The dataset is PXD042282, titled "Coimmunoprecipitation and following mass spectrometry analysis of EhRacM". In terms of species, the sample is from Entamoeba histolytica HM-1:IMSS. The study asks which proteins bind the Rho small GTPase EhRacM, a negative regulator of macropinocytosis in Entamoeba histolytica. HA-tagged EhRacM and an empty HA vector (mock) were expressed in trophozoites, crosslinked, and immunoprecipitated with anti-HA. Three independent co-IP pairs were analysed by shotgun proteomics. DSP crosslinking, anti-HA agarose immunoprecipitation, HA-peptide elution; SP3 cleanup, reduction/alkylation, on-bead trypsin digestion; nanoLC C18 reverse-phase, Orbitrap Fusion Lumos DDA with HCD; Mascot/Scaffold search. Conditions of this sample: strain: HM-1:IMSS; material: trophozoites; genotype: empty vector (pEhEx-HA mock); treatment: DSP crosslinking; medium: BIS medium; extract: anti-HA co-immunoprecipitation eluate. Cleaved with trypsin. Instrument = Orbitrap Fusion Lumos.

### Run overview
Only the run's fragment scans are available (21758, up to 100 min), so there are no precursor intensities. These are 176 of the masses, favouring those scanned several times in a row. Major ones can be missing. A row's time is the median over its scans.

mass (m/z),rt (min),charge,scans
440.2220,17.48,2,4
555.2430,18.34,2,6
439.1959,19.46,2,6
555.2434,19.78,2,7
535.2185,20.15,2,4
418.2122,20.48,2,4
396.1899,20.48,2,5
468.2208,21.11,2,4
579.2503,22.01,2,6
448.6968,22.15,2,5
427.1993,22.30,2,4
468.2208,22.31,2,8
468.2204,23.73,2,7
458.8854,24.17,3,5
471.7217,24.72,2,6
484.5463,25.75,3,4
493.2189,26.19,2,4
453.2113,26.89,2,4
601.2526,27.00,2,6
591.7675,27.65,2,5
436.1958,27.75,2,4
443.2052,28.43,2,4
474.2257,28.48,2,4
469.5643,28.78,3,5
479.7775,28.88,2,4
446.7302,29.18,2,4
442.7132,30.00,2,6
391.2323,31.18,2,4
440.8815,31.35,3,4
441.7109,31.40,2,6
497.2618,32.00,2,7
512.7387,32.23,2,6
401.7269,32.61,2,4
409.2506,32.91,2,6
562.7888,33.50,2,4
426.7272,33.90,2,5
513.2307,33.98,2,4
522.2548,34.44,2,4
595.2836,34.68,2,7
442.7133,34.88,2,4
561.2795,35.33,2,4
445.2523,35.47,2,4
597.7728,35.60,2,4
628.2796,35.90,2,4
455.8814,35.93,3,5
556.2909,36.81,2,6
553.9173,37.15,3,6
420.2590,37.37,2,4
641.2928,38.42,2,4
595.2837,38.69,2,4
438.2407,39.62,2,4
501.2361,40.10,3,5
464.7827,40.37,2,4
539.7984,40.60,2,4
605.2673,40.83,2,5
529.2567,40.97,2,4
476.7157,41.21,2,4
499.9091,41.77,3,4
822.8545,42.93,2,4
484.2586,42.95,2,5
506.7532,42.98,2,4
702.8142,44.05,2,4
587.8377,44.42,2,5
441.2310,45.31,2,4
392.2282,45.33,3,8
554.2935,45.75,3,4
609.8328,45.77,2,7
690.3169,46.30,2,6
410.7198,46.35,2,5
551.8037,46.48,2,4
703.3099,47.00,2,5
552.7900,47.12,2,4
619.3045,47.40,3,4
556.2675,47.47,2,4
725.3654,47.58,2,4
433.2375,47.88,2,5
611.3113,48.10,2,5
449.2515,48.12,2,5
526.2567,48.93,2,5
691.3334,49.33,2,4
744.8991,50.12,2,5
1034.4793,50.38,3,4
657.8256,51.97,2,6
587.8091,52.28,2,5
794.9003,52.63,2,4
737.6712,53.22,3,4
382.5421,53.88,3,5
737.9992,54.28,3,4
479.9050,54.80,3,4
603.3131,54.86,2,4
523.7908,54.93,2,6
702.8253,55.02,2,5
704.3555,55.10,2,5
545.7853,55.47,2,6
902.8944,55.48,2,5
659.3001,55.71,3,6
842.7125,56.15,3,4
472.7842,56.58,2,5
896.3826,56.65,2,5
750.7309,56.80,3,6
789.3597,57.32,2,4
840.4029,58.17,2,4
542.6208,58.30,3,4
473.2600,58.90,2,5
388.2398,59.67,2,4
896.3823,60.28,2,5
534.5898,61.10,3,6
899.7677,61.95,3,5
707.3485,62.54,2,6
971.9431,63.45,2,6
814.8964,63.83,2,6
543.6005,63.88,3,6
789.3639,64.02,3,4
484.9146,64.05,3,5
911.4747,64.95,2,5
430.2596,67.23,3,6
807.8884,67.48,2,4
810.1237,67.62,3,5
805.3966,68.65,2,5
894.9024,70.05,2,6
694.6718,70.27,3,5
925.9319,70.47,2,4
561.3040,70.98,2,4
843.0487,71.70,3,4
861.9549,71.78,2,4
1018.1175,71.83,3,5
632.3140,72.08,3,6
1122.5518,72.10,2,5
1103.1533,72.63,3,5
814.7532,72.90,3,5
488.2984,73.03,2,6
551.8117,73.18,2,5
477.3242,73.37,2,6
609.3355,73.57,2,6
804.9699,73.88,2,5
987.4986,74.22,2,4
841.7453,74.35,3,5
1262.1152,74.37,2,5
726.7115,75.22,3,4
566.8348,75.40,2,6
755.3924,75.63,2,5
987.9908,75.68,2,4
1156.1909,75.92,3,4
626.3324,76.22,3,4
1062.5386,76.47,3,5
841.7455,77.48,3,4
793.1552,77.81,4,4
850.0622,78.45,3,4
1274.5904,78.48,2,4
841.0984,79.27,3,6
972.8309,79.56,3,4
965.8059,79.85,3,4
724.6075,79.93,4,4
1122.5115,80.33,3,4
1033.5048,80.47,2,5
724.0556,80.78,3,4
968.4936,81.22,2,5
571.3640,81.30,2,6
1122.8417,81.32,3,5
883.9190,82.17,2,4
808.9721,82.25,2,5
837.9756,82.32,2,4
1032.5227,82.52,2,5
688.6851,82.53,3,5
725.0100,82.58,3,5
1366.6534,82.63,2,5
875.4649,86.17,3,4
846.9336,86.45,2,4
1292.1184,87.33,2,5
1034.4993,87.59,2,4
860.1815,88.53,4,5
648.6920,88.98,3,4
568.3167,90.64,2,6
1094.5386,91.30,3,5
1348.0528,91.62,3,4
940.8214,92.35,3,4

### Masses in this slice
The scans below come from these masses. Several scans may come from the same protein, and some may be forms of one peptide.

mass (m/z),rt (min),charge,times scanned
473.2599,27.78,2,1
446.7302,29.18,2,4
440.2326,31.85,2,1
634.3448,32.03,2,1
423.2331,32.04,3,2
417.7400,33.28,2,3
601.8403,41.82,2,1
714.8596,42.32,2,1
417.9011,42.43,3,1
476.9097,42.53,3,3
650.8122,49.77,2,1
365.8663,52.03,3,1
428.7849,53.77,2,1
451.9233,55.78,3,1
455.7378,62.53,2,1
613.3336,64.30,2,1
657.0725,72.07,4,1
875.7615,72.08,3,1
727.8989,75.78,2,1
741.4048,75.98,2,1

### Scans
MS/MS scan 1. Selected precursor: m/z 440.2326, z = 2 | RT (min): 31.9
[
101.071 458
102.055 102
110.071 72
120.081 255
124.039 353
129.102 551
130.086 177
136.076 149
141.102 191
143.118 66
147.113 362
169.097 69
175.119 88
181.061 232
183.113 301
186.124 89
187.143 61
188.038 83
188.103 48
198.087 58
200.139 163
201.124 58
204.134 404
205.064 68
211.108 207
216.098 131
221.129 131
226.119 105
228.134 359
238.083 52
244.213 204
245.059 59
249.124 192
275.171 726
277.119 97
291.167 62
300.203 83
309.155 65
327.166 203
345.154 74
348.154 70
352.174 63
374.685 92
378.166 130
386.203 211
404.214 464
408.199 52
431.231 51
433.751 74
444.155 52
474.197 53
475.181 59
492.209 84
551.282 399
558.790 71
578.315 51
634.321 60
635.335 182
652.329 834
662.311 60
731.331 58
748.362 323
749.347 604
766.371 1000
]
Ion assignments:
  147.113 y1
  204.134 y2
  275.171 y3
  404.214 y4
  551.282 y5
  652.329 y6
  766.371 y7
  228.134 b2
  129.102 y1-H2O
  130.086 y1-NH3
  186.124 y2-H2O
  386.203 y4-H2O
  634.321 y6-H2O
  748.362 y7-H2O
  749.347 y7-NH3
  374.685 y7-H2O^2+
  211.108 b2-NH3
  200.139 a2
  431.231 precursor-H2O^2+
  188.103 internal NT-CO
  198.087 internal NT-H2O
  216.098 internal NT
  221.129 internal TF-CO
  249.124 internal TF
  277.119 internal FE
  348.154 internal FEA
  378.166 internal TFE
  492.209 internal NTFE
  102.055 imm(E)
  120.081 imm(F)
Putative peptide: INTFEAGK
Probability correct: 99%
Other candidates: none close

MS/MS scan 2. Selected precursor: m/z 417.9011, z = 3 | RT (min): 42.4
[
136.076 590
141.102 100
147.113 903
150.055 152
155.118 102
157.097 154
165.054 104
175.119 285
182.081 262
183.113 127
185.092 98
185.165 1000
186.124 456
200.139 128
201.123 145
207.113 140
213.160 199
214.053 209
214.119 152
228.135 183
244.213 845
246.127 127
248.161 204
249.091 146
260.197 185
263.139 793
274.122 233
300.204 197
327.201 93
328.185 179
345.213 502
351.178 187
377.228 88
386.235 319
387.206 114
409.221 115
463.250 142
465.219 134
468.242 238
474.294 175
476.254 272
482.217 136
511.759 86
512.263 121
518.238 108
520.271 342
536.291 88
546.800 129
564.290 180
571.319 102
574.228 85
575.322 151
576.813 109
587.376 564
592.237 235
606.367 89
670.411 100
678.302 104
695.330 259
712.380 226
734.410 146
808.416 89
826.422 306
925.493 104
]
Ion assignments:
  147.113 y1
  248.161 y2
  345.213 y3
  476.254 y4
  575.322 y5
  712.380 y6
  826.422 y7
  925.493 y8
  463.250 y8^2+
  520.271 y9^2+
  576.813 y10^2+
  213.160 b2
  327.201 b3
  328.185 y3-NH3
  808.416 y7-H2O
  511.759 y9-NH3^2+
  185.165 a2
  351.178 internal VNH
  465.219 internal NVNH
  482.217 internal NHVM
Putative peptide: VINVNHVMPTK
Probability correct: 99%
Other candidates: none close

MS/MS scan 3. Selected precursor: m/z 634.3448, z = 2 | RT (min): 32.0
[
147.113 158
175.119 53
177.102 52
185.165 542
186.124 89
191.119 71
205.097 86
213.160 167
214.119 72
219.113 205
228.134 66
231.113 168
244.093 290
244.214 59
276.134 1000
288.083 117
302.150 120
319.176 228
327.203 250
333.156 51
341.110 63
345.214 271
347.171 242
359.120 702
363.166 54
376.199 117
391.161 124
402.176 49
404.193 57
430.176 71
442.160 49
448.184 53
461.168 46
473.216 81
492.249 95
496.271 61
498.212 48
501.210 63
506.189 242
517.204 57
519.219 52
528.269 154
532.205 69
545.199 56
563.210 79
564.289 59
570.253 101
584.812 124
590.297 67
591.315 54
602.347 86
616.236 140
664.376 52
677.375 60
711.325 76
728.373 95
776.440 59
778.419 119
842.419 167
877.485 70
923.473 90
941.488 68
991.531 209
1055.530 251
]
Compared with scan 2, the neutral mass is about 15.99 Da heavier. Recurring here: that scan's b2, b3, y1 and y3. Shifted by that mass: that scan's y4 to 492.249, y5 to 591.315, y6 to 728.373, y7 to 842.419, y8 to 941.488.
Ion assignments:
  147.113 y1
  345.214 y3
  492.249 y4
  591.315 y5
  728.373 y6
  842.419 y7
  941.488 y8
  1055.530 y9
  528.269 y9^2+
  584.812 y10^2+
  213.160 b2
  327.203 b3
  677.375 b6
  776.440 b7
  923.473 b8
  664.376 y6-CH4SO
  778.419 y7-CH4SO
  877.485 y8-CH4SO
  991.531 y9-CH4SO
  496.271 y9-CH4SO^2+
  185.165 a2
  602.347 precursor-CH4SO^2+
  498.212 internal NHVM[+15.9949]
Putative peptide: VINVNHVM[+15.9949]PTK
Probability correct: 99%
Other candidates: none close

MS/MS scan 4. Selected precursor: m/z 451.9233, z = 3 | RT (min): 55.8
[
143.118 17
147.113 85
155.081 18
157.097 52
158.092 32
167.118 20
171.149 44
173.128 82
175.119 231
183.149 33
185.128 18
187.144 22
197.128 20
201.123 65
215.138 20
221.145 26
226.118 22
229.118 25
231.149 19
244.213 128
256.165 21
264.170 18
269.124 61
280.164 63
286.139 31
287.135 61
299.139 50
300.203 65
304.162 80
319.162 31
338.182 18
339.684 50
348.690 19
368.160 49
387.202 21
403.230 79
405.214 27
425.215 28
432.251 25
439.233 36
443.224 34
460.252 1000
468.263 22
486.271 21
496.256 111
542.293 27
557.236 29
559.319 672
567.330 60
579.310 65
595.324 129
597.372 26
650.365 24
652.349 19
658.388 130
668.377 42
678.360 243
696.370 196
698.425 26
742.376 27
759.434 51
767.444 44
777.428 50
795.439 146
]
Ion assignments:
  175.119 y1
  304.162 y2
  403.230 y3
  460.252 y4
  559.319 y5
  280.164 y5^2+
  658.388 y6
  759.434 y7
  496.256 b4
  595.324 b5
  696.370 b6
  348.690 b6^2+
  795.439 b7
  158.092 y1-NH3
  287.135 y2-NH3
  443.224 y4-NH3
  542.293 y5-NH3
  678.360 b6-H2O
  339.684 b6-H2O^2+
  777.428 b7-H2O
  264.170 a2
  468.263 a4
  567.330 a5
  668.377 a6
  767.444 a7
  157.097 internal VG
  173.128 internal VT-CO
  201.123 internal VT
  229.118 internal VE
  256.165 internal VVG
  286.139 internal GVE
  368.160 internal YGF
  405.214 internal GFVT
Putative peptide: KYGFVTVVGVER
Probability correct: 99%
Other candidates: none close

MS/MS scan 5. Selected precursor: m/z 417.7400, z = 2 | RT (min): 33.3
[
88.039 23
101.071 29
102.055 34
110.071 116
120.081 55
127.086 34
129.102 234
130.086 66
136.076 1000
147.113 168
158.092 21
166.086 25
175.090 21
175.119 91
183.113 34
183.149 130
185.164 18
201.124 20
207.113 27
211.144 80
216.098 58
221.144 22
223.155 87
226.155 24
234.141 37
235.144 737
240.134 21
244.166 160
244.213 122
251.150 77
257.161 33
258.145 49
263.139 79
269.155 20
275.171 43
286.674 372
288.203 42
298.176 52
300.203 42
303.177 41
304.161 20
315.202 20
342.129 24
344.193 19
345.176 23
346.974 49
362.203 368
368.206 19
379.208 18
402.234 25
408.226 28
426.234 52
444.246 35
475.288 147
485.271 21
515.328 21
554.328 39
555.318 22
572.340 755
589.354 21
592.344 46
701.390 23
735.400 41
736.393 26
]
Ion assignments:
  147.113 y1
  275.171 y2
  362.203 y3
  475.288 y4
  572.340 y5
  286.674 y5^2+
  735.400 y6
  368.206 y6^2+
  263.139 b2
  129.102 y1-H2O
  130.086 y1-NH3
  257.161 y2-H2O
  258.145 y2-NH3
  344.193 y3-H2O
  345.176 y3-NH3
  554.328 y5-H2O
  555.318 y5-NH3
  235.144 a2
  183.113 internal IS-H2O
  183.149 internal PI-CO
  201.124 internal IS
  211.144 internal PI
  216.098 internal SQ
  298.176 internal PIS
  426.234 internal PISQ
  101.071 imm(Q)
  136.076 imm(Y)
Putative peptide: VYPISQK
Probability correct: 99%
Other candidates: none close

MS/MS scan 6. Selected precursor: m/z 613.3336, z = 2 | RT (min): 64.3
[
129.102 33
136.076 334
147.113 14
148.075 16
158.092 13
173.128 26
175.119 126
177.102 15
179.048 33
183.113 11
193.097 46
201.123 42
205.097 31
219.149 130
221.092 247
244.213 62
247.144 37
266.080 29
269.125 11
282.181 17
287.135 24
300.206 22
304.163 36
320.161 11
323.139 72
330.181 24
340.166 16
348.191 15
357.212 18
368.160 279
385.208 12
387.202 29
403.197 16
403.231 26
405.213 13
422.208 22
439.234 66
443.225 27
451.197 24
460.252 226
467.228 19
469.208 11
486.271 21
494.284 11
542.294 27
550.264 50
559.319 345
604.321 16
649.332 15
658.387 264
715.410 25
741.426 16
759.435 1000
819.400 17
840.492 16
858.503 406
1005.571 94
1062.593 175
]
Relative to scan 4, the neutral mass is about 128.10 Da lighter. Shared peaks include scan 4's y1, y2, y3, y4, y5, y6 and y7. Moved by the same mass: scan 4's b4 to 368.160 (b3 here), b5 to 467.228 (b4 here).
Ion assignments:
  175.119 y1
  304.163 y2
  403.231 y3
  460.252 y4
  559.319 y5
  658.387 y6
  759.435 y7
  858.503 y8
  1005.571 y9
  1062.593 y10
  221.092 b2
  368.160 b3
  467.228 b4
  158.092 y1-NH3
  287.135 y2-NH3
  443.225 y4-NH3
  542.294 y5-NH3
  741.426 y7-H2O
  840.492 y8-H2O
  494.284 y9-H2O^2+
  550.264 b5-H2O
  649.332 b6-H2O
  193.097 a2
  340.166 a3
  439.234 a4
  604.321 precursor-H2O^2+
  173.128 internal VT-CO
  177.102 internal GF-CO
  183.113 internal VT-H2O
  201.123 internal VT
  205.097 internal GF
  219.149 internal FV-CO
  247.144 internal FV
  330.181 internal FVT-H2O
  348.191 internal FVT
  357.212 internal TVVG
  385.208 internal VGVE
  405.213 internal GFVT
  136.076 imm(Y)
Putative peptide: YGFVTVVGVER
Probability correct: 99%
Other candidates: none close

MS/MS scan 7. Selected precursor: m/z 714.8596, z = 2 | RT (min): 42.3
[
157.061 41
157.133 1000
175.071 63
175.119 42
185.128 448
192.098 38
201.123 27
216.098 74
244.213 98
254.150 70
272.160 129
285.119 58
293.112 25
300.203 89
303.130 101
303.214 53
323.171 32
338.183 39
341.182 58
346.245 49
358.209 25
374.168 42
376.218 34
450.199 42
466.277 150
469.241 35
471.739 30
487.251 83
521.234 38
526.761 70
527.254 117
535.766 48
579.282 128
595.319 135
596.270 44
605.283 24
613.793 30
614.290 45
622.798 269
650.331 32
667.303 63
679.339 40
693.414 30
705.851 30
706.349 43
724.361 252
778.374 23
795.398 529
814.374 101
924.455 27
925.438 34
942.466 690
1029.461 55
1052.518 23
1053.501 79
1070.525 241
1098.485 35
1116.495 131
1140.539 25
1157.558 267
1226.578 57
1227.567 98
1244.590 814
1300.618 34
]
Ion assignments:
  303.214 y2
  466.277 y3
  595.319 y4
  724.361 y5
  795.398 y6
  942.466 y7
  471.739 y7^2+
  1070.525 y8
  535.766 y8^2+
  1157.558 y9
  579.282 y9^2+
  1244.590 y10
  622.798 y10^2+
  679.339 y11^2+
  185.128 b2
  272.160 b3
  487.251 b5
  778.374 y6-NH3
  924.455 y7-H2O
  925.438 y7-NH3
  1052.518 y8-H2O
  1053.501 y8-NH3
  526.761 y8-H2O^2+
  527.254 y8-NH3^2+
  1140.539 y9-NH3
  1226.578 y10-H2O
  1227.567 y10-NH3
  613.793 y10-H2O^2+
  614.290 y10-NH3^2+
  254.150 b3-H2O
  341.182 b4-H2O
  469.241 b5-H2O
  157.133 a2
  705.851 precursor-H2O^2+
  706.349 precursor-NH3^2+
  157.061 internal SS-H2O
  175.071 internal SS
  201.123 internal IS
  216.098 internal SQ
  285.119 internal SSQ-H2O
  293.112 internal EY
  303.130 internal SSQ
  450.199 internal SSQF
Putative peptide: AISSQFAEEYRK
Probability correct: 99%
Other candidates: none close

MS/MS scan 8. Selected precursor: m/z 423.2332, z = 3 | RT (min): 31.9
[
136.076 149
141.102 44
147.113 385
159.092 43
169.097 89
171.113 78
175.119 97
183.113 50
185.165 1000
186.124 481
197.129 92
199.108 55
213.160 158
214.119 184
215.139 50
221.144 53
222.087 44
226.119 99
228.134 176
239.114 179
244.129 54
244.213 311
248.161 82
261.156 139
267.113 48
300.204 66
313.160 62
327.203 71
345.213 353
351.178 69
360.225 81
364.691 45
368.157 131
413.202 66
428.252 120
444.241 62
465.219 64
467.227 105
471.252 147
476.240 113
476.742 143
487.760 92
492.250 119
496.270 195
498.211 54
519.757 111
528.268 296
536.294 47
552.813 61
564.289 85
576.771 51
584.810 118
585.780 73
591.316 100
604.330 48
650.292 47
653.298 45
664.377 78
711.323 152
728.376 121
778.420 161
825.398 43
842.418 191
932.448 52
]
Same neutral mass as scan 3, in a different charge state and at about the same time. Shared peaks include scan 3's y1, y3, y4, y5, y6, y7, y9^2+ and y10^2+.
Ion assignments:
  147.113 y1
  248.161 y2
  345.213 y3
  492.250 y4
  591.316 y5
  728.376 y6
  364.691 y6^2+
  842.418 y7
  471.252 y8^2+
  528.268 y9^2+
  584.810 y10^2+
  213.160 b2
  327.203 b3
  428.252 y4-CH4SO
  664.377 y6-CH4SO
  778.420 y7-CH4SO
  825.398 y7-NH3
  413.202 y7-NH3^2+
  496.270 y9-CH4SO^2+
  519.757 y9-NH3^2+
  552.813 y10-CH4SO^2+
  185.165 a2
  171.113 internal PT-CO
  186.124 internal NV-CO
  199.108 internal PT
  214.119 internal NV
  228.134 internal IN
  351.178 internal VNH
  465.219 internal NVNH
  498.211 internal NHVM[+15.9949]
Putative peptide: VINVNHVM[+15.9949]PTK
Probability correct: 99%
Other candidates: none close

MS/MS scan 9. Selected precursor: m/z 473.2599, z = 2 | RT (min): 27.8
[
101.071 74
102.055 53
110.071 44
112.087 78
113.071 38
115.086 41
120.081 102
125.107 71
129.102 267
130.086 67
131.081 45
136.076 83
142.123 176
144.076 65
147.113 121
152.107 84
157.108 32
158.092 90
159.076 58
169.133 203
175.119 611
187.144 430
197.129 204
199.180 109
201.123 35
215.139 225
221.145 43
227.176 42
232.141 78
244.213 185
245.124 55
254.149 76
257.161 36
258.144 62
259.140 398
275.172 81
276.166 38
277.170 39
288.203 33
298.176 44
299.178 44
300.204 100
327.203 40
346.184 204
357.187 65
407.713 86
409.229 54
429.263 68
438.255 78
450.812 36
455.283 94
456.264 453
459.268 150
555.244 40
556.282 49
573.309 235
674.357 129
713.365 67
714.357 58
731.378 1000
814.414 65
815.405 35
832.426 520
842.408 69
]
Ion assignments:
  175.119 y1
  232.141 y2
  346.184 y3
  459.268 y4
  573.309 y5
  674.357 y6
  731.378 y7
  832.426 y8
  215.139 b2
  157.108 y1-H2O
  158.092 y1-NH3
  556.282 y5-NH3
  713.365 y7-H2O
  714.357 y7-NH3
  357.187 y7-H2O^2+
  814.414 y8-H2O
  815.405 y8-NH3
  407.713 y8-H2O^2+
  197.129 b2-H2O
  254.149 b3-H2O
  187.144 a2
  131.081 internal TG-CO
  159.076 internal TG
  112.087 imm(R-NH3)
Putative peptide: LTGTNLNGR
Probability correct: 99%
Other candidates: none close

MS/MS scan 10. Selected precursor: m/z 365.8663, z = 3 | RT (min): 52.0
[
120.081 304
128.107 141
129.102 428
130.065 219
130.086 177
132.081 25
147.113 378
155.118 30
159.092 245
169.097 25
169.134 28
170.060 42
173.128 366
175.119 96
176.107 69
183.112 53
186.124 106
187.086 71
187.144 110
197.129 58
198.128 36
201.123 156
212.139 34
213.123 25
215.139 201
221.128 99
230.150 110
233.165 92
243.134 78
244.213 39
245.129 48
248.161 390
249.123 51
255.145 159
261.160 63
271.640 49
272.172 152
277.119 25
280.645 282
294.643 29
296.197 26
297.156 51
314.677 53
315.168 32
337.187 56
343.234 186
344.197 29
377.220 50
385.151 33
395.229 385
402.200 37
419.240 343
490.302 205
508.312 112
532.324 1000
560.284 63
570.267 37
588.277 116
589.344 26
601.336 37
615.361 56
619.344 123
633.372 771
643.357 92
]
Ion assignments:
  147.113 y1
  248.161 y2
  395.229 y3
  508.312 y4
  186.124 b2
  315.168 b3
  402.200 b4
  588.277 b5
  294.643 b5^2+
  129.102 y1-H2O
  130.086 y1-NH3
  230.150 y2-H2O
  377.220 y3-H2O
  490.302 y4-H2O
  169.097 b2-NH3
  297.156 b3-H2O
  570.267 b5-H2O
  560.284 a5
  120.081 imm(F)
  159.092 imm(W)
Putative peptide: GKESWLFTK
Probability correct: 99%
Other candidates: none close

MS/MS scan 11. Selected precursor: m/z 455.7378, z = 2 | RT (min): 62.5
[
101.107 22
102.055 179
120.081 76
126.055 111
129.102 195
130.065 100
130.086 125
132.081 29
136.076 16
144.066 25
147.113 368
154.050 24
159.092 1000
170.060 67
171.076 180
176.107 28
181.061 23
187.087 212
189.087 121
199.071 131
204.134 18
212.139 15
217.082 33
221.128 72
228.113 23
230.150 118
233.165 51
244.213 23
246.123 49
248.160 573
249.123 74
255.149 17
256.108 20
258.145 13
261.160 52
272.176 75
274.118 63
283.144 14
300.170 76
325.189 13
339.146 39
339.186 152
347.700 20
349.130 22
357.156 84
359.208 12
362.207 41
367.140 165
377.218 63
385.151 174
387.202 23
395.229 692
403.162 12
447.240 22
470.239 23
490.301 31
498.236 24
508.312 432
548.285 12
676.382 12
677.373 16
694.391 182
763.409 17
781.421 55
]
Against scan 10, this peptide measures about 185.12 Da lighter. The peaks in common include that scan's y1, y2, y3 and y4. Shifted by that mass: that scan's b4 to 217.082 (b2 here), b5 to 403.162 (b3 here).
Ion assignments:
  147.113 y1
  248.160 y2
  395.229 y3
  508.312 y4
  694.391 y5
  347.700 y5^2+
  781.421 y6
  217.082 b2
  403.162 b3
  129.102 y1-H2O
  130.086 y1-NH3
  230.150 y2-H2O
  377.218 y3-H2O
  490.301 y4-H2O
  676.382 y5-H2O
  339.186 y5-NH3^2+
  763.409 y6-H2O
  199.071 b2-H2O
  385.151 b3-H2O
  498.236 b4-H2O
  102.055 a1
  189.087 a2
  221.128 internal FT-CO
  233.165 internal LF-CO
  246.123 internal SW-CO
  249.123 internal FT
  256.108 internal SW-H2O
  261.160 internal LF
  272.176 internal WL-CO
  274.118 internal SW
  300.170 internal WL
  362.207 internal LFT
  387.202 internal SWL
  447.240 internal WLF
  548.285 internal WLFT
  101.107 imm(K)
  120.081 imm(F)
  159.092 imm(W)
Putative peptide: ESWLFTK
Probability correct: 99%
Other candidates: none close

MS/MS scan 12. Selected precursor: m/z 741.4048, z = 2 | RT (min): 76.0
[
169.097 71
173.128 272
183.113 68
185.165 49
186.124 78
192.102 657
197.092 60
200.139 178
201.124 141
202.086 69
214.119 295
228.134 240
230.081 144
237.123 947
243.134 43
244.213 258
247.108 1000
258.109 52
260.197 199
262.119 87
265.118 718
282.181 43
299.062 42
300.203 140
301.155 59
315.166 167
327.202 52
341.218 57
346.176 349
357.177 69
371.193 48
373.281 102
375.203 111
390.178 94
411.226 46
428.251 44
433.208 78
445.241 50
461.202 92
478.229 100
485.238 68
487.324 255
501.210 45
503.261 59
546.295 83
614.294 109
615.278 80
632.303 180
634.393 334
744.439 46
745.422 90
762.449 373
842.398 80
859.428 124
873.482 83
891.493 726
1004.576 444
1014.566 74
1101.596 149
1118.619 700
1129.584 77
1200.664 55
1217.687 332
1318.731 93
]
Ion assignments:
  260.197 y2
  373.281 y3
  487.324 y4
  634.393 y5
  762.449 y6
  891.493 y7
  1004.576 y8
  1118.619 y9
  1217.687 y10
  1318.731 y11
  265.118 b2
  478.229 b4
  745.422 y6-NH3
  873.482 y7-H2O
  1101.596 y9-NH3
  1200.664 y10-NH3
  247.108 b2-H2O
  346.176 b3-H2O
  461.202 b4-NH3
  237.123 a2
  173.128 internal TV-CO
  183.113 internal TV-H2O
  186.124 internal VN-CO
  200.139 internal NL-CO
  201.124 internal TV
  214.119 internal VN
  228.134 internal NL
  243.134 internal LE
  258.109 internal EQ
  262.119 internal FN
  315.166 internal TVN
  327.202 internal VNL
  341.218 internal NLI
  357.177 internal NLE
  371.193 internal LEQ
  375.203 internal FNL
  390.178 internal QFN
  428.251 internal TVNL
  485.238 internal NLEQ
  503.261 internal QFNL
Putative peptide: YTVNLEQFNLIK
Probability correct: 99%
Other candidates: none close

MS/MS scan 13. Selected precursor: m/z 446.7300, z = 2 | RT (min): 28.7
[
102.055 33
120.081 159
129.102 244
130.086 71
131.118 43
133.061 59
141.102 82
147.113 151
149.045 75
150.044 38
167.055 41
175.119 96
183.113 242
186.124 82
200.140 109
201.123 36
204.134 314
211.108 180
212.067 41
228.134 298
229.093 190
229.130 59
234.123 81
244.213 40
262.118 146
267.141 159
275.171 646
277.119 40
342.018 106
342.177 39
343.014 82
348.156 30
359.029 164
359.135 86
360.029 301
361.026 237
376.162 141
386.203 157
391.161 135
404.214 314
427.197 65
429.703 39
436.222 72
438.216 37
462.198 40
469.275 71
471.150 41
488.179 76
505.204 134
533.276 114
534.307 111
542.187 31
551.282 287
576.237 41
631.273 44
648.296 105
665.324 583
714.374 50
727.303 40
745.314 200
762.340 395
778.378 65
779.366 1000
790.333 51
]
Ion assignments:
  147.113 y1
  204.134 y2
  275.171 y3
  404.214 y4
  551.282 y5
  665.324 y6
  779.366 y7
  228.134 b2
  342.177 b3
  129.102 y1-H2O
  130.086 y1-NH3
  186.124 y2-H2O
  386.203 y4-H2O
  533.276 y5-H2O
  267.141 y5-H2O^2+
  648.296 y6-NH3
  762.340 y7-NH3
  211.108 b2-NH3
  200.140 a2
  438.216 precursor-NH3^2+
  229.093 internal NN
  234.123 internal NF-CO
  262.118 internal NF
  277.119 internal FE
  348.156 internal FEA
  376.162 internal NNF
  391.161 internal NFE
  462.198 internal NFEA
  505.204 internal NNFE
  102.055 imm(E)
  120.081 imm(F)
Putative peptide: INNFEAGK
Probability correct: 99%
Other candidates: none close

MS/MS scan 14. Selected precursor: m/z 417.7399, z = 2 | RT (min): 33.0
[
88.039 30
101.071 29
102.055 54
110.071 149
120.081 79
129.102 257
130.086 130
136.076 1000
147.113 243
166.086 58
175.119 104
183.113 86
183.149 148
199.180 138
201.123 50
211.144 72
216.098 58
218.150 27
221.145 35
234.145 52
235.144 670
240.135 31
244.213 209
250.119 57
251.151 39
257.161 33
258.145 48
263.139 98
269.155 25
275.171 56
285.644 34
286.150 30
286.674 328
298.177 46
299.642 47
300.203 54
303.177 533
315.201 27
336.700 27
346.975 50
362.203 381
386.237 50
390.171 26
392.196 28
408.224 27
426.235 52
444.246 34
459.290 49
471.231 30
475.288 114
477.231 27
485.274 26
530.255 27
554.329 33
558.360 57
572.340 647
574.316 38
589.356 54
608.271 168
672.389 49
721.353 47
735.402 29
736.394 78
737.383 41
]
Same precursor as scan 5 and at about the same time. Recurring here: that scan's b2, y1, y2, y3, y4, y5, y5^2+ and y6.
Ion assignments:
  147.113 y1
  275.171 y2
  362.203 y3
  475.288 y4
  572.340 y5
  286.674 y5^2+
  735.402 y6
  263.139 b2
  129.102 y1-H2O
  130.086 y1-NH3
  257.161 y2-H2O
  258.145 y2-NH3
  554.329 y5-H2O
  235.144 a2
  183.113 internal IS-H2O
  183.149 internal PI-CO
  201.123 internal IS
  211.144 internal PI
  216.098 internal SQ
  298.177 internal PIS
  426.235 internal PISQ
  101.071 imm(Q)
  136.076 imm(Y)
Putative peptide: VYPISQK
Probability correct: 99%
Other candidates: none close

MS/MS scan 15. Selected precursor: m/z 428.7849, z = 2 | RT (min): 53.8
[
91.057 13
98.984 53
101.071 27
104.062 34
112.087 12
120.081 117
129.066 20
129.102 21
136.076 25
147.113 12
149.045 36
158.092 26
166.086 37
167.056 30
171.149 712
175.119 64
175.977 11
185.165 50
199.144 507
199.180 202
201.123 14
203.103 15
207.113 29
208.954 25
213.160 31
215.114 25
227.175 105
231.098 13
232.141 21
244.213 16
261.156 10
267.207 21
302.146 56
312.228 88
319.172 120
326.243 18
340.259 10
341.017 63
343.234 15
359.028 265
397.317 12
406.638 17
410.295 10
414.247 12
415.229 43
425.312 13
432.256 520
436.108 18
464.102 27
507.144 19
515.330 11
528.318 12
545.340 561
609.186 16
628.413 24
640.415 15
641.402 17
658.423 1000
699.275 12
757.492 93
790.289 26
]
Ion assignments:
  175.119 y1
  232.141 y2
  319.172 y3
  432.256 y4
  545.340 y5
  658.423 y6
  757.492 y7
  199.144 b2
  312.228 b3
  425.312 b4
  158.092 y1-NH3
  215.114 y2-NH3
  302.146 y3-NH3
  414.247 y4-H2O
  415.229 y4-NH3
  528.318 y5-NH3
  640.415 y6-H2O
  641.402 y6-NH3
  171.149 a2
  397.317 a4
  185.165 internal VI-CO
  199.180 internal II-CO
  201.123 internal LS
  213.160 internal VI
  227.175 internal II
  326.243 internal VII
  340.259 internal IIL
  112.087 imm(R-NH3)
Putative peptide: VVIILSGR
Probability correct: 99%
Other candidates: none close

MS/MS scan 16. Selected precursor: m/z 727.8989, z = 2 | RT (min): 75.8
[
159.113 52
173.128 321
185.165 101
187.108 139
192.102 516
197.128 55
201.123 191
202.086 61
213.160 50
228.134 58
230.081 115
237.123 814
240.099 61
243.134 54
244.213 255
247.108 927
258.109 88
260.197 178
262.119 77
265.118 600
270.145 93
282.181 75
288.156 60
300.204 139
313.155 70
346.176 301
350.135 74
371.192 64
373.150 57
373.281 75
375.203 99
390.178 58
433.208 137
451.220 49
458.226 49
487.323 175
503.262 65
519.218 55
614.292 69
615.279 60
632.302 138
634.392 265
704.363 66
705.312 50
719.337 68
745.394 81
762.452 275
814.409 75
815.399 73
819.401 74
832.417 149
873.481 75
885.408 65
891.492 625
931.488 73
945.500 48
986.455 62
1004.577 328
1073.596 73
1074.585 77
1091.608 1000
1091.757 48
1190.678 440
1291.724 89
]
Ion assignments:
  260.197 y2
  373.281 y3
  487.323 y4
  634.392 y5
  762.452 y6
  891.492 y7
  1004.577 y8
  1091.608 y9
  1190.678 y10
  1291.724 y11
  265.118 b2
  451.220 b4
  873.481 y7-H2O
  1073.596 y9-H2O
  1074.585 y9-NH3
  247.108 b2-H2O
  346.176 b3-H2O
  433.208 b4-H2O
  237.123 a2
  159.113 internal VS-CO
  173.128 internal TV-CO
  187.108 internal VS
  201.123 internal TV
  228.134 internal NL
  240.099 internal EQ-H2O
  243.134 internal LE
  258.109 internal EQ
  262.119 internal FN
  270.145 internal TVS-H2O
  288.156 internal TVS
  371.192 internal LEQ
  375.203 internal FNL
  390.178 internal QFN
  458.226 internal SLEQ
  503.262 internal QFNL
  519.218 internal EQFN
Putative peptide: YTVSLEQFNLIK
Probability correct: 99%
Other candidates: none close

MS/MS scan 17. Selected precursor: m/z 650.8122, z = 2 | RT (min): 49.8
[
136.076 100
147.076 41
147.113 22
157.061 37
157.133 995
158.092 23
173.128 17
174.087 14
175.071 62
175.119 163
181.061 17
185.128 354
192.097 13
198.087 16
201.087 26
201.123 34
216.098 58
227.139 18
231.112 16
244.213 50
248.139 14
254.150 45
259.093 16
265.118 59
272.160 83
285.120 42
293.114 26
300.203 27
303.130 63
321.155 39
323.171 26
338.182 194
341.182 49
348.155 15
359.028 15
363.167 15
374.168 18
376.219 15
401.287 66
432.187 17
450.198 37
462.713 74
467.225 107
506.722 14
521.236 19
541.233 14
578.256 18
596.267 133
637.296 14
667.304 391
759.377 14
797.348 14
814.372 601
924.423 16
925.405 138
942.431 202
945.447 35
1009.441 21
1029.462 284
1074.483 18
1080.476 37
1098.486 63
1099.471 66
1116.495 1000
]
Relative to scan 7, the neutral mass is about 128.09 Da lighter. Recurring here: scan 7's b2 and b3. Shifted by that mass: scan 7's y2 to 175.119 (y1 here), y3 to 338.182 (y2 here), y4 to 467.225 (y3 here), y5 to 596.267 (y4 here), y6 to 667.304 (y5 here).
Ion assignments:
  175.119 y1
  338.182 y2
  467.225 y3
  596.267 y4
  667.304 y5
  814.372 y6
  942.431 y7
  1029.462 y8
  1116.495 y9
  185.128 b2
  272.160 b3
  158.092 y1-NH3
  321.155 y2-NH3
  450.198 y3-NH3
  578.256 y4-H2O
  797.348 y6-NH3
  924.423 y7-H2O
  925.405 y7-NH3
  462.713 y7-H2O^2+
  506.722 y8-NH3^2+
  1098.486 y9-H2O
  1099.471 y9-NH3
  254.150 b3-H2O
  341.182 b4-H2O
  157.133 a2
  147.076 internal SS-CO
  157.061 internal SS-H2O
  173.128 internal IS-CO
  175.071 internal SS
  198.087 internal SQ-H2O
  201.087 internal AE
  201.123 internal IS
  216.098 internal SQ
  259.093 internal EE
  265.118 internal EY-CO
  285.120 internal SSQ-H2O
  293.114 internal EY
  303.130 internal SSQ
  348.155 internal FAE
  363.167 internal SQF
  136.076 imm(Y)
Putative peptide: AISSQFAEEYR
Probability correct: 99%
Other candidates: none close

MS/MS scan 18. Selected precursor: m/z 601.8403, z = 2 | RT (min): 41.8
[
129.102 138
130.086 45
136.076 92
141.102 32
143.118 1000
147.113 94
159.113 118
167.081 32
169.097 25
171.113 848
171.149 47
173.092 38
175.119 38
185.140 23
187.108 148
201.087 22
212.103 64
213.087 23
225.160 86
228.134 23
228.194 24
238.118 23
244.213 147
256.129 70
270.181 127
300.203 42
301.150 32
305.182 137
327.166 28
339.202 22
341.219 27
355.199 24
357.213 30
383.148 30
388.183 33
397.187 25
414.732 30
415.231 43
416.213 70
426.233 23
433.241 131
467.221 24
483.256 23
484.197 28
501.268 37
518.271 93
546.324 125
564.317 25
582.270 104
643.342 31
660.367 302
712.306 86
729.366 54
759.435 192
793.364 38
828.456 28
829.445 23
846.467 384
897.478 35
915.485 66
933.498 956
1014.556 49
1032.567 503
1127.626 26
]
Ion assignments:
  147.113 y1
  305.182 y3
  433.241 y4
  546.324 y5
  660.367 y6
  759.435 y7
  846.467 y8
  933.498 y9
  1032.567 y10
  171.113 b2
  270.181 b3
  357.213 b4
  129.102 y1-H2O
  130.086 y1-NH3
  415.231 y4-H2O
  416.213 y4-NH3
  643.342 y6-NH3
  828.456 y8-H2O
  829.445 y8-NH3
  414.732 y8-H2O^2+
  915.485 y9-H2O
  1014.556 y10-H2O
  339.202 b4-H2O
  426.233 b5-H2O
  143.118 a2
  159.113 internal VS-CO
  169.097 internal VS-H2O
  187.108 internal VS
  228.134 internal NL
  301.150 internal SVN
  388.183 internal SSVN
Putative peptide: AVVSSVNLQGTK
Probability correct: 99%
Other candidates: none close

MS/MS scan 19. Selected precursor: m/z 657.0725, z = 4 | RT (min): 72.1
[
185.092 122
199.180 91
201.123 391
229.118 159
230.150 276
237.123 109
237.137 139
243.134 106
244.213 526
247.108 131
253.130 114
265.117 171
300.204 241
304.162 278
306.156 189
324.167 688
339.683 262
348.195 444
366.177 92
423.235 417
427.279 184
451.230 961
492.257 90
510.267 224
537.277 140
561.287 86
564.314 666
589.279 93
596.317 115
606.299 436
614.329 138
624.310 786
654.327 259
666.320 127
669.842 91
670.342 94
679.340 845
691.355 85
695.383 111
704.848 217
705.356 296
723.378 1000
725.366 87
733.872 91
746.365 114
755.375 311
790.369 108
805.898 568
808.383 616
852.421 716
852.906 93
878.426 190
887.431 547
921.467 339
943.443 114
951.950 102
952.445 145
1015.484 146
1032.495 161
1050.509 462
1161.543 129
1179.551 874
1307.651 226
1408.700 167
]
Ion assignments:
  304.162 y2
  451.230 y3
  564.314 y4
  679.340 y5
  808.383 y6
  921.467 y7
  1050.509 y8
  1179.551 y9
  1307.651 y10
  654.327 y10^2+
  1408.700 y11
  704.848 y11^2+
  755.375 y12^2+
  805.898 y13^2+
  887.431 y14^2+
  951.950 y15^2+
  324.167 b3
  423.235 b4
  510.267 b5
  624.310 b6
  723.378 b7
  852.421 b8
  1015.484 b9
  852.906 b15^2+
  790.369 y6-H2O
  1032.495 y8-H2O
  746.365 y12-H2O^2+
  878.426 y14-H2O^2+
  943.443 y15-NH3^2+
  306.156 b3-H2O
  492.257 b5-H2O
  606.299 b6-H2O
  596.317 a6
  695.383 a7
  201.123 internal VE-CO
  229.118 internal VE
  230.150 internal TK
  237.123 internal YT-CO
  237.137 internal VH
  243.134 internal EL
  247.108 internal YT-H2O
  265.117 internal YT
  705.356 y11^2+ isotope
  952.445 y15^2+ isotope
Putative peptide: SVHVSNVEYTTTKEELEDLFER
Probability correct: 99%
Other candidates: none close

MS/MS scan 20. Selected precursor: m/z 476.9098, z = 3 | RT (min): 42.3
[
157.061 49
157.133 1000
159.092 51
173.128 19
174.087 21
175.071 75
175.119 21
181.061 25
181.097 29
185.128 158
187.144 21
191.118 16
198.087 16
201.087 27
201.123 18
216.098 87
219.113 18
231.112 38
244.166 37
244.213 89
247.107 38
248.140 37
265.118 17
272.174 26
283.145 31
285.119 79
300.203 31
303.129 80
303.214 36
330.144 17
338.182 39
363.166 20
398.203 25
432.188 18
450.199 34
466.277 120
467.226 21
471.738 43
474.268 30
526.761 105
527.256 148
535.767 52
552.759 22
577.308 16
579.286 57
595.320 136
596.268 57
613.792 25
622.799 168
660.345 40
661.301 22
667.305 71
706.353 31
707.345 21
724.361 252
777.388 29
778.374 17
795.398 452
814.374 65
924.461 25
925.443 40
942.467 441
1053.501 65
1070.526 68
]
Same neutral mass as scan 7, at another charge and at about the same time. Recurring here: that scan's y5, y6, y7, y7^2+, y8, y8^2+, y9^2+ and y10^2+.
Ion assignments:
  303.214 y2
  466.277 y3
  595.320 y4
  724.361 y5
  795.398 y6
  398.203 y6^2+
  942.467 y7
  471.738 y7^2+
  1070.526 y8
  535.767 y8^2+
  579.286 y9^2+
  622.799 y10^2+
  185.128 b2
  577.308 y4-H2O
  706.353 y5-H2O
  777.388 y6-H2O
  778.374 y6-NH3
  924.461 y7-H2O
  925.443 y7-NH3
  1053.501 y8-NH3
  526.761 y8-H2O^2+
  527.256 y8-NH3^2+
  613.792 y10-H2O^2+
  157.133 a2
  244.166 a3
  157.061 internal SS-H2O
  173.128 internal IS-CO
  175.071 internal SS
  191.118 internal FA-CO
  198.087 internal SQ-H2O
  201.087 internal AE
  201.123 internal IS
  216.098 internal SQ
  219.113 internal FA
  285.119 internal SSQ-H2O
  303.129 internal SSQ
  363.166 internal SQF
  450.199 internal SSQF
Putative peptide: AISSQFAEEYRK
Probability correct: 99%
Other candidates: none close

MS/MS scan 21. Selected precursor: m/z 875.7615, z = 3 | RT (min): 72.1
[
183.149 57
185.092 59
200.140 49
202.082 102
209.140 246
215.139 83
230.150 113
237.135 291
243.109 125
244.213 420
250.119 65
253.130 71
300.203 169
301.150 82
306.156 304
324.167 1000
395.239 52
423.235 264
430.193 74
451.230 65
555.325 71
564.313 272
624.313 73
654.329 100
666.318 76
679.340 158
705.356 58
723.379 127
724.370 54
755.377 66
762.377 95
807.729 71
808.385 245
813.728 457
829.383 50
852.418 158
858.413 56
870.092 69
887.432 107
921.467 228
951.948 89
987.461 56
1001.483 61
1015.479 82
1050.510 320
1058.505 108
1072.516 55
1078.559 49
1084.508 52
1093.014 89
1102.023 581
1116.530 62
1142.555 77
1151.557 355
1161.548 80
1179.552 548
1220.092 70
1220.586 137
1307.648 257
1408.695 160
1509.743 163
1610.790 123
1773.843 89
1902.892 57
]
The same neutral mass as scan 19, in a different charge state and at about the same time. Recurring here: scan 19's y8, y9, y10, y10^2+, y11, y12^2+, y14^2+ and y15^2+.
Ion assignments:
  451.230 y3
  564.313 y4
  679.340 y5
  808.385 y6
  921.467 y7
  1050.510 y8
  1179.552 y9
  1307.648 y10
  654.329 y10^2+
  1408.695 y11
  1509.743 y12
  755.377 y12^2+
  1610.790 y13
  1773.843 y14
  887.432 y14^2+
  1902.892 y15
  951.948 y15^2+
  1001.483 y16^2+
  1058.505 y17^2+
  1102.023 y18^2+
  1151.557 y19^2+
  1220.092 y20^2+
  813.728 y20^3+
  324.167 b3
  423.235 b4
  624.313 b6
  723.379 b7
  852.418 b8
  1015.479 b9
  1116.530 b10
  1161.548 b20^2+
  1093.014 y18-H2O^2+
  1142.555 y19-H2O^2+
  306.156 b3-H2O
  395.239 a4
  870.092 precursor-NH3^3+
  202.082 internal SN
  209.140 internal VH-CO
  230.150 internal TK
  237.135 internal VH
  301.150 internal VSN
  430.193 internal SNVE
  1220.586 y20^2+ isotope
Putative peptide: SVHVSNVEYTTTKEELEDLFER
Probability correct: 99%
Other candidates: none close

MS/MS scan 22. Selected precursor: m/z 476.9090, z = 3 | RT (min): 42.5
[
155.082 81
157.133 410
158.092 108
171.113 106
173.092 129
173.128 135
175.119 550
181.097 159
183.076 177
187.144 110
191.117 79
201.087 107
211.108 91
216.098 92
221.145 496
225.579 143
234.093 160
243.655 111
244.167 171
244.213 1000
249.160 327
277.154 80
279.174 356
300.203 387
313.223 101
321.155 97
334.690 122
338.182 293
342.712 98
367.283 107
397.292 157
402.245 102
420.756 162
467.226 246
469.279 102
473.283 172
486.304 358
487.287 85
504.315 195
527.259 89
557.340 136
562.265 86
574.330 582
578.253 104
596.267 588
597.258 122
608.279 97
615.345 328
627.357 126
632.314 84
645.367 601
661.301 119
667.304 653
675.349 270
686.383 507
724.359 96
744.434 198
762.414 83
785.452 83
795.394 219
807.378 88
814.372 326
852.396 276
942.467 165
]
Relative to scan 17, the neutral mass is about 128.10 Da heavier. Shared peaks include that scan's y1, y2, y3, y4, y5 and y6. Shifted by that mass: scan 17's b2 to 313.223 (b3 here).
Ion assignments:
  175.119 y1
  338.182 y2
  467.226 y3
  596.267 y4
  667.304 y5
  814.372 y6
  313.223 b3
  487.287 b5
  615.345 b6
  762.414 b7
  158.092 y1-NH3
  321.155 y2-NH3
  578.253 y4-H2O
  469.279 b5-H2O
Putative peptide: KAISSQFAEEYR
Probability correct: 99%
Other candidates: none close

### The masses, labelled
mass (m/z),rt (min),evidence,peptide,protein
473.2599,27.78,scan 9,LTGTNLNGR,RNA recognition motif domain containing protein (C4LV23)
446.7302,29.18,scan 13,INNFEAGK,"60S ribosomal protein L27, putative (C4M727)"
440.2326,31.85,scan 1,INTFEAGK,"a variant or close relative of 60S ribosomal protein L27, putative (C4M727)"
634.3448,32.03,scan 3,VINVNHVM[+15.9949]PTK,"60S ribosomal protein L27, putative (C4M727)"
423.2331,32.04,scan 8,VINVNHVM[+15.9949]PTK,"60S ribosomal protein L27, putative (C4M727)"
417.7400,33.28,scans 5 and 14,VYPISQK,"60S ribosomal protein L27, putative (C4M727)"
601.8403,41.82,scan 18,AVVSSVNLQGTK,"60S ribosomal protein L27, putative (C4M727)"
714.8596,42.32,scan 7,AISSQFAEEYRK,"60S ribosomal protein L27, putative (C4M727)"
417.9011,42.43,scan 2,VINVNHVMPTK,"60S ribosomal protein L27, putative (C4M727)"
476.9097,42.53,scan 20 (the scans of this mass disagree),AISSQFAEEYRK,"60S ribosomal protein L27, putative (C4M727)"
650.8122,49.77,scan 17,AISSQFAEEYR,"60S ribosomal protein L27, putative (C4M727)"
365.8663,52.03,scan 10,GKESWLFTK,"60S ribosomal protein L27, putative (C4M727)"
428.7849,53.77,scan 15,VVIILSGR,"60S ribosomal protein L27, putative (C4M727)"
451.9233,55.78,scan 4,KYGFVTVVGVER,"60S ribosomal protein L27, putative (C4M727)"
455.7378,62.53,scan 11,ESWLFTK,"60S ribosomal protein L27, putative (C4M727)"
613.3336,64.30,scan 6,YGFVTVVGVER,"60S ribosomal protein L27, putative (C4M727)"
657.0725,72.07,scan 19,SVHVSNVEYTTTKEELEDLFER,RNA recognition motif domain containing protein (C4LV23)
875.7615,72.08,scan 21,SVHVSNVEYTTTKEELEDLFER,RNA recognition motif domain containing protein (C4LV23)
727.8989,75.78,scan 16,YTVSLEQFNLIK,"a variant or close relative of 60S ribosomal protein L27, putative (C4M727)"
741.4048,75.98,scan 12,YTVNLEQFNLIK,"60S ribosomal protein L27, putative (C4M727)"

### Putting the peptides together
- Scans 1, 2, 3, 4, 5, 6, 7, 8, 10, 11, 12, 13, 14, 15, 16, 17, 18, 20 and 22: 15 peptides of 60S ribosomal protein L27, putative (EHI_183480, C4M727) or of its close relatives.
- Scans 9, 19 and 21: 2 peptides of RNA recognition motif domain containing protein (EHI_092630, C4LV23). These scans cover residues 40-61 and 99-107 of its 135 residues.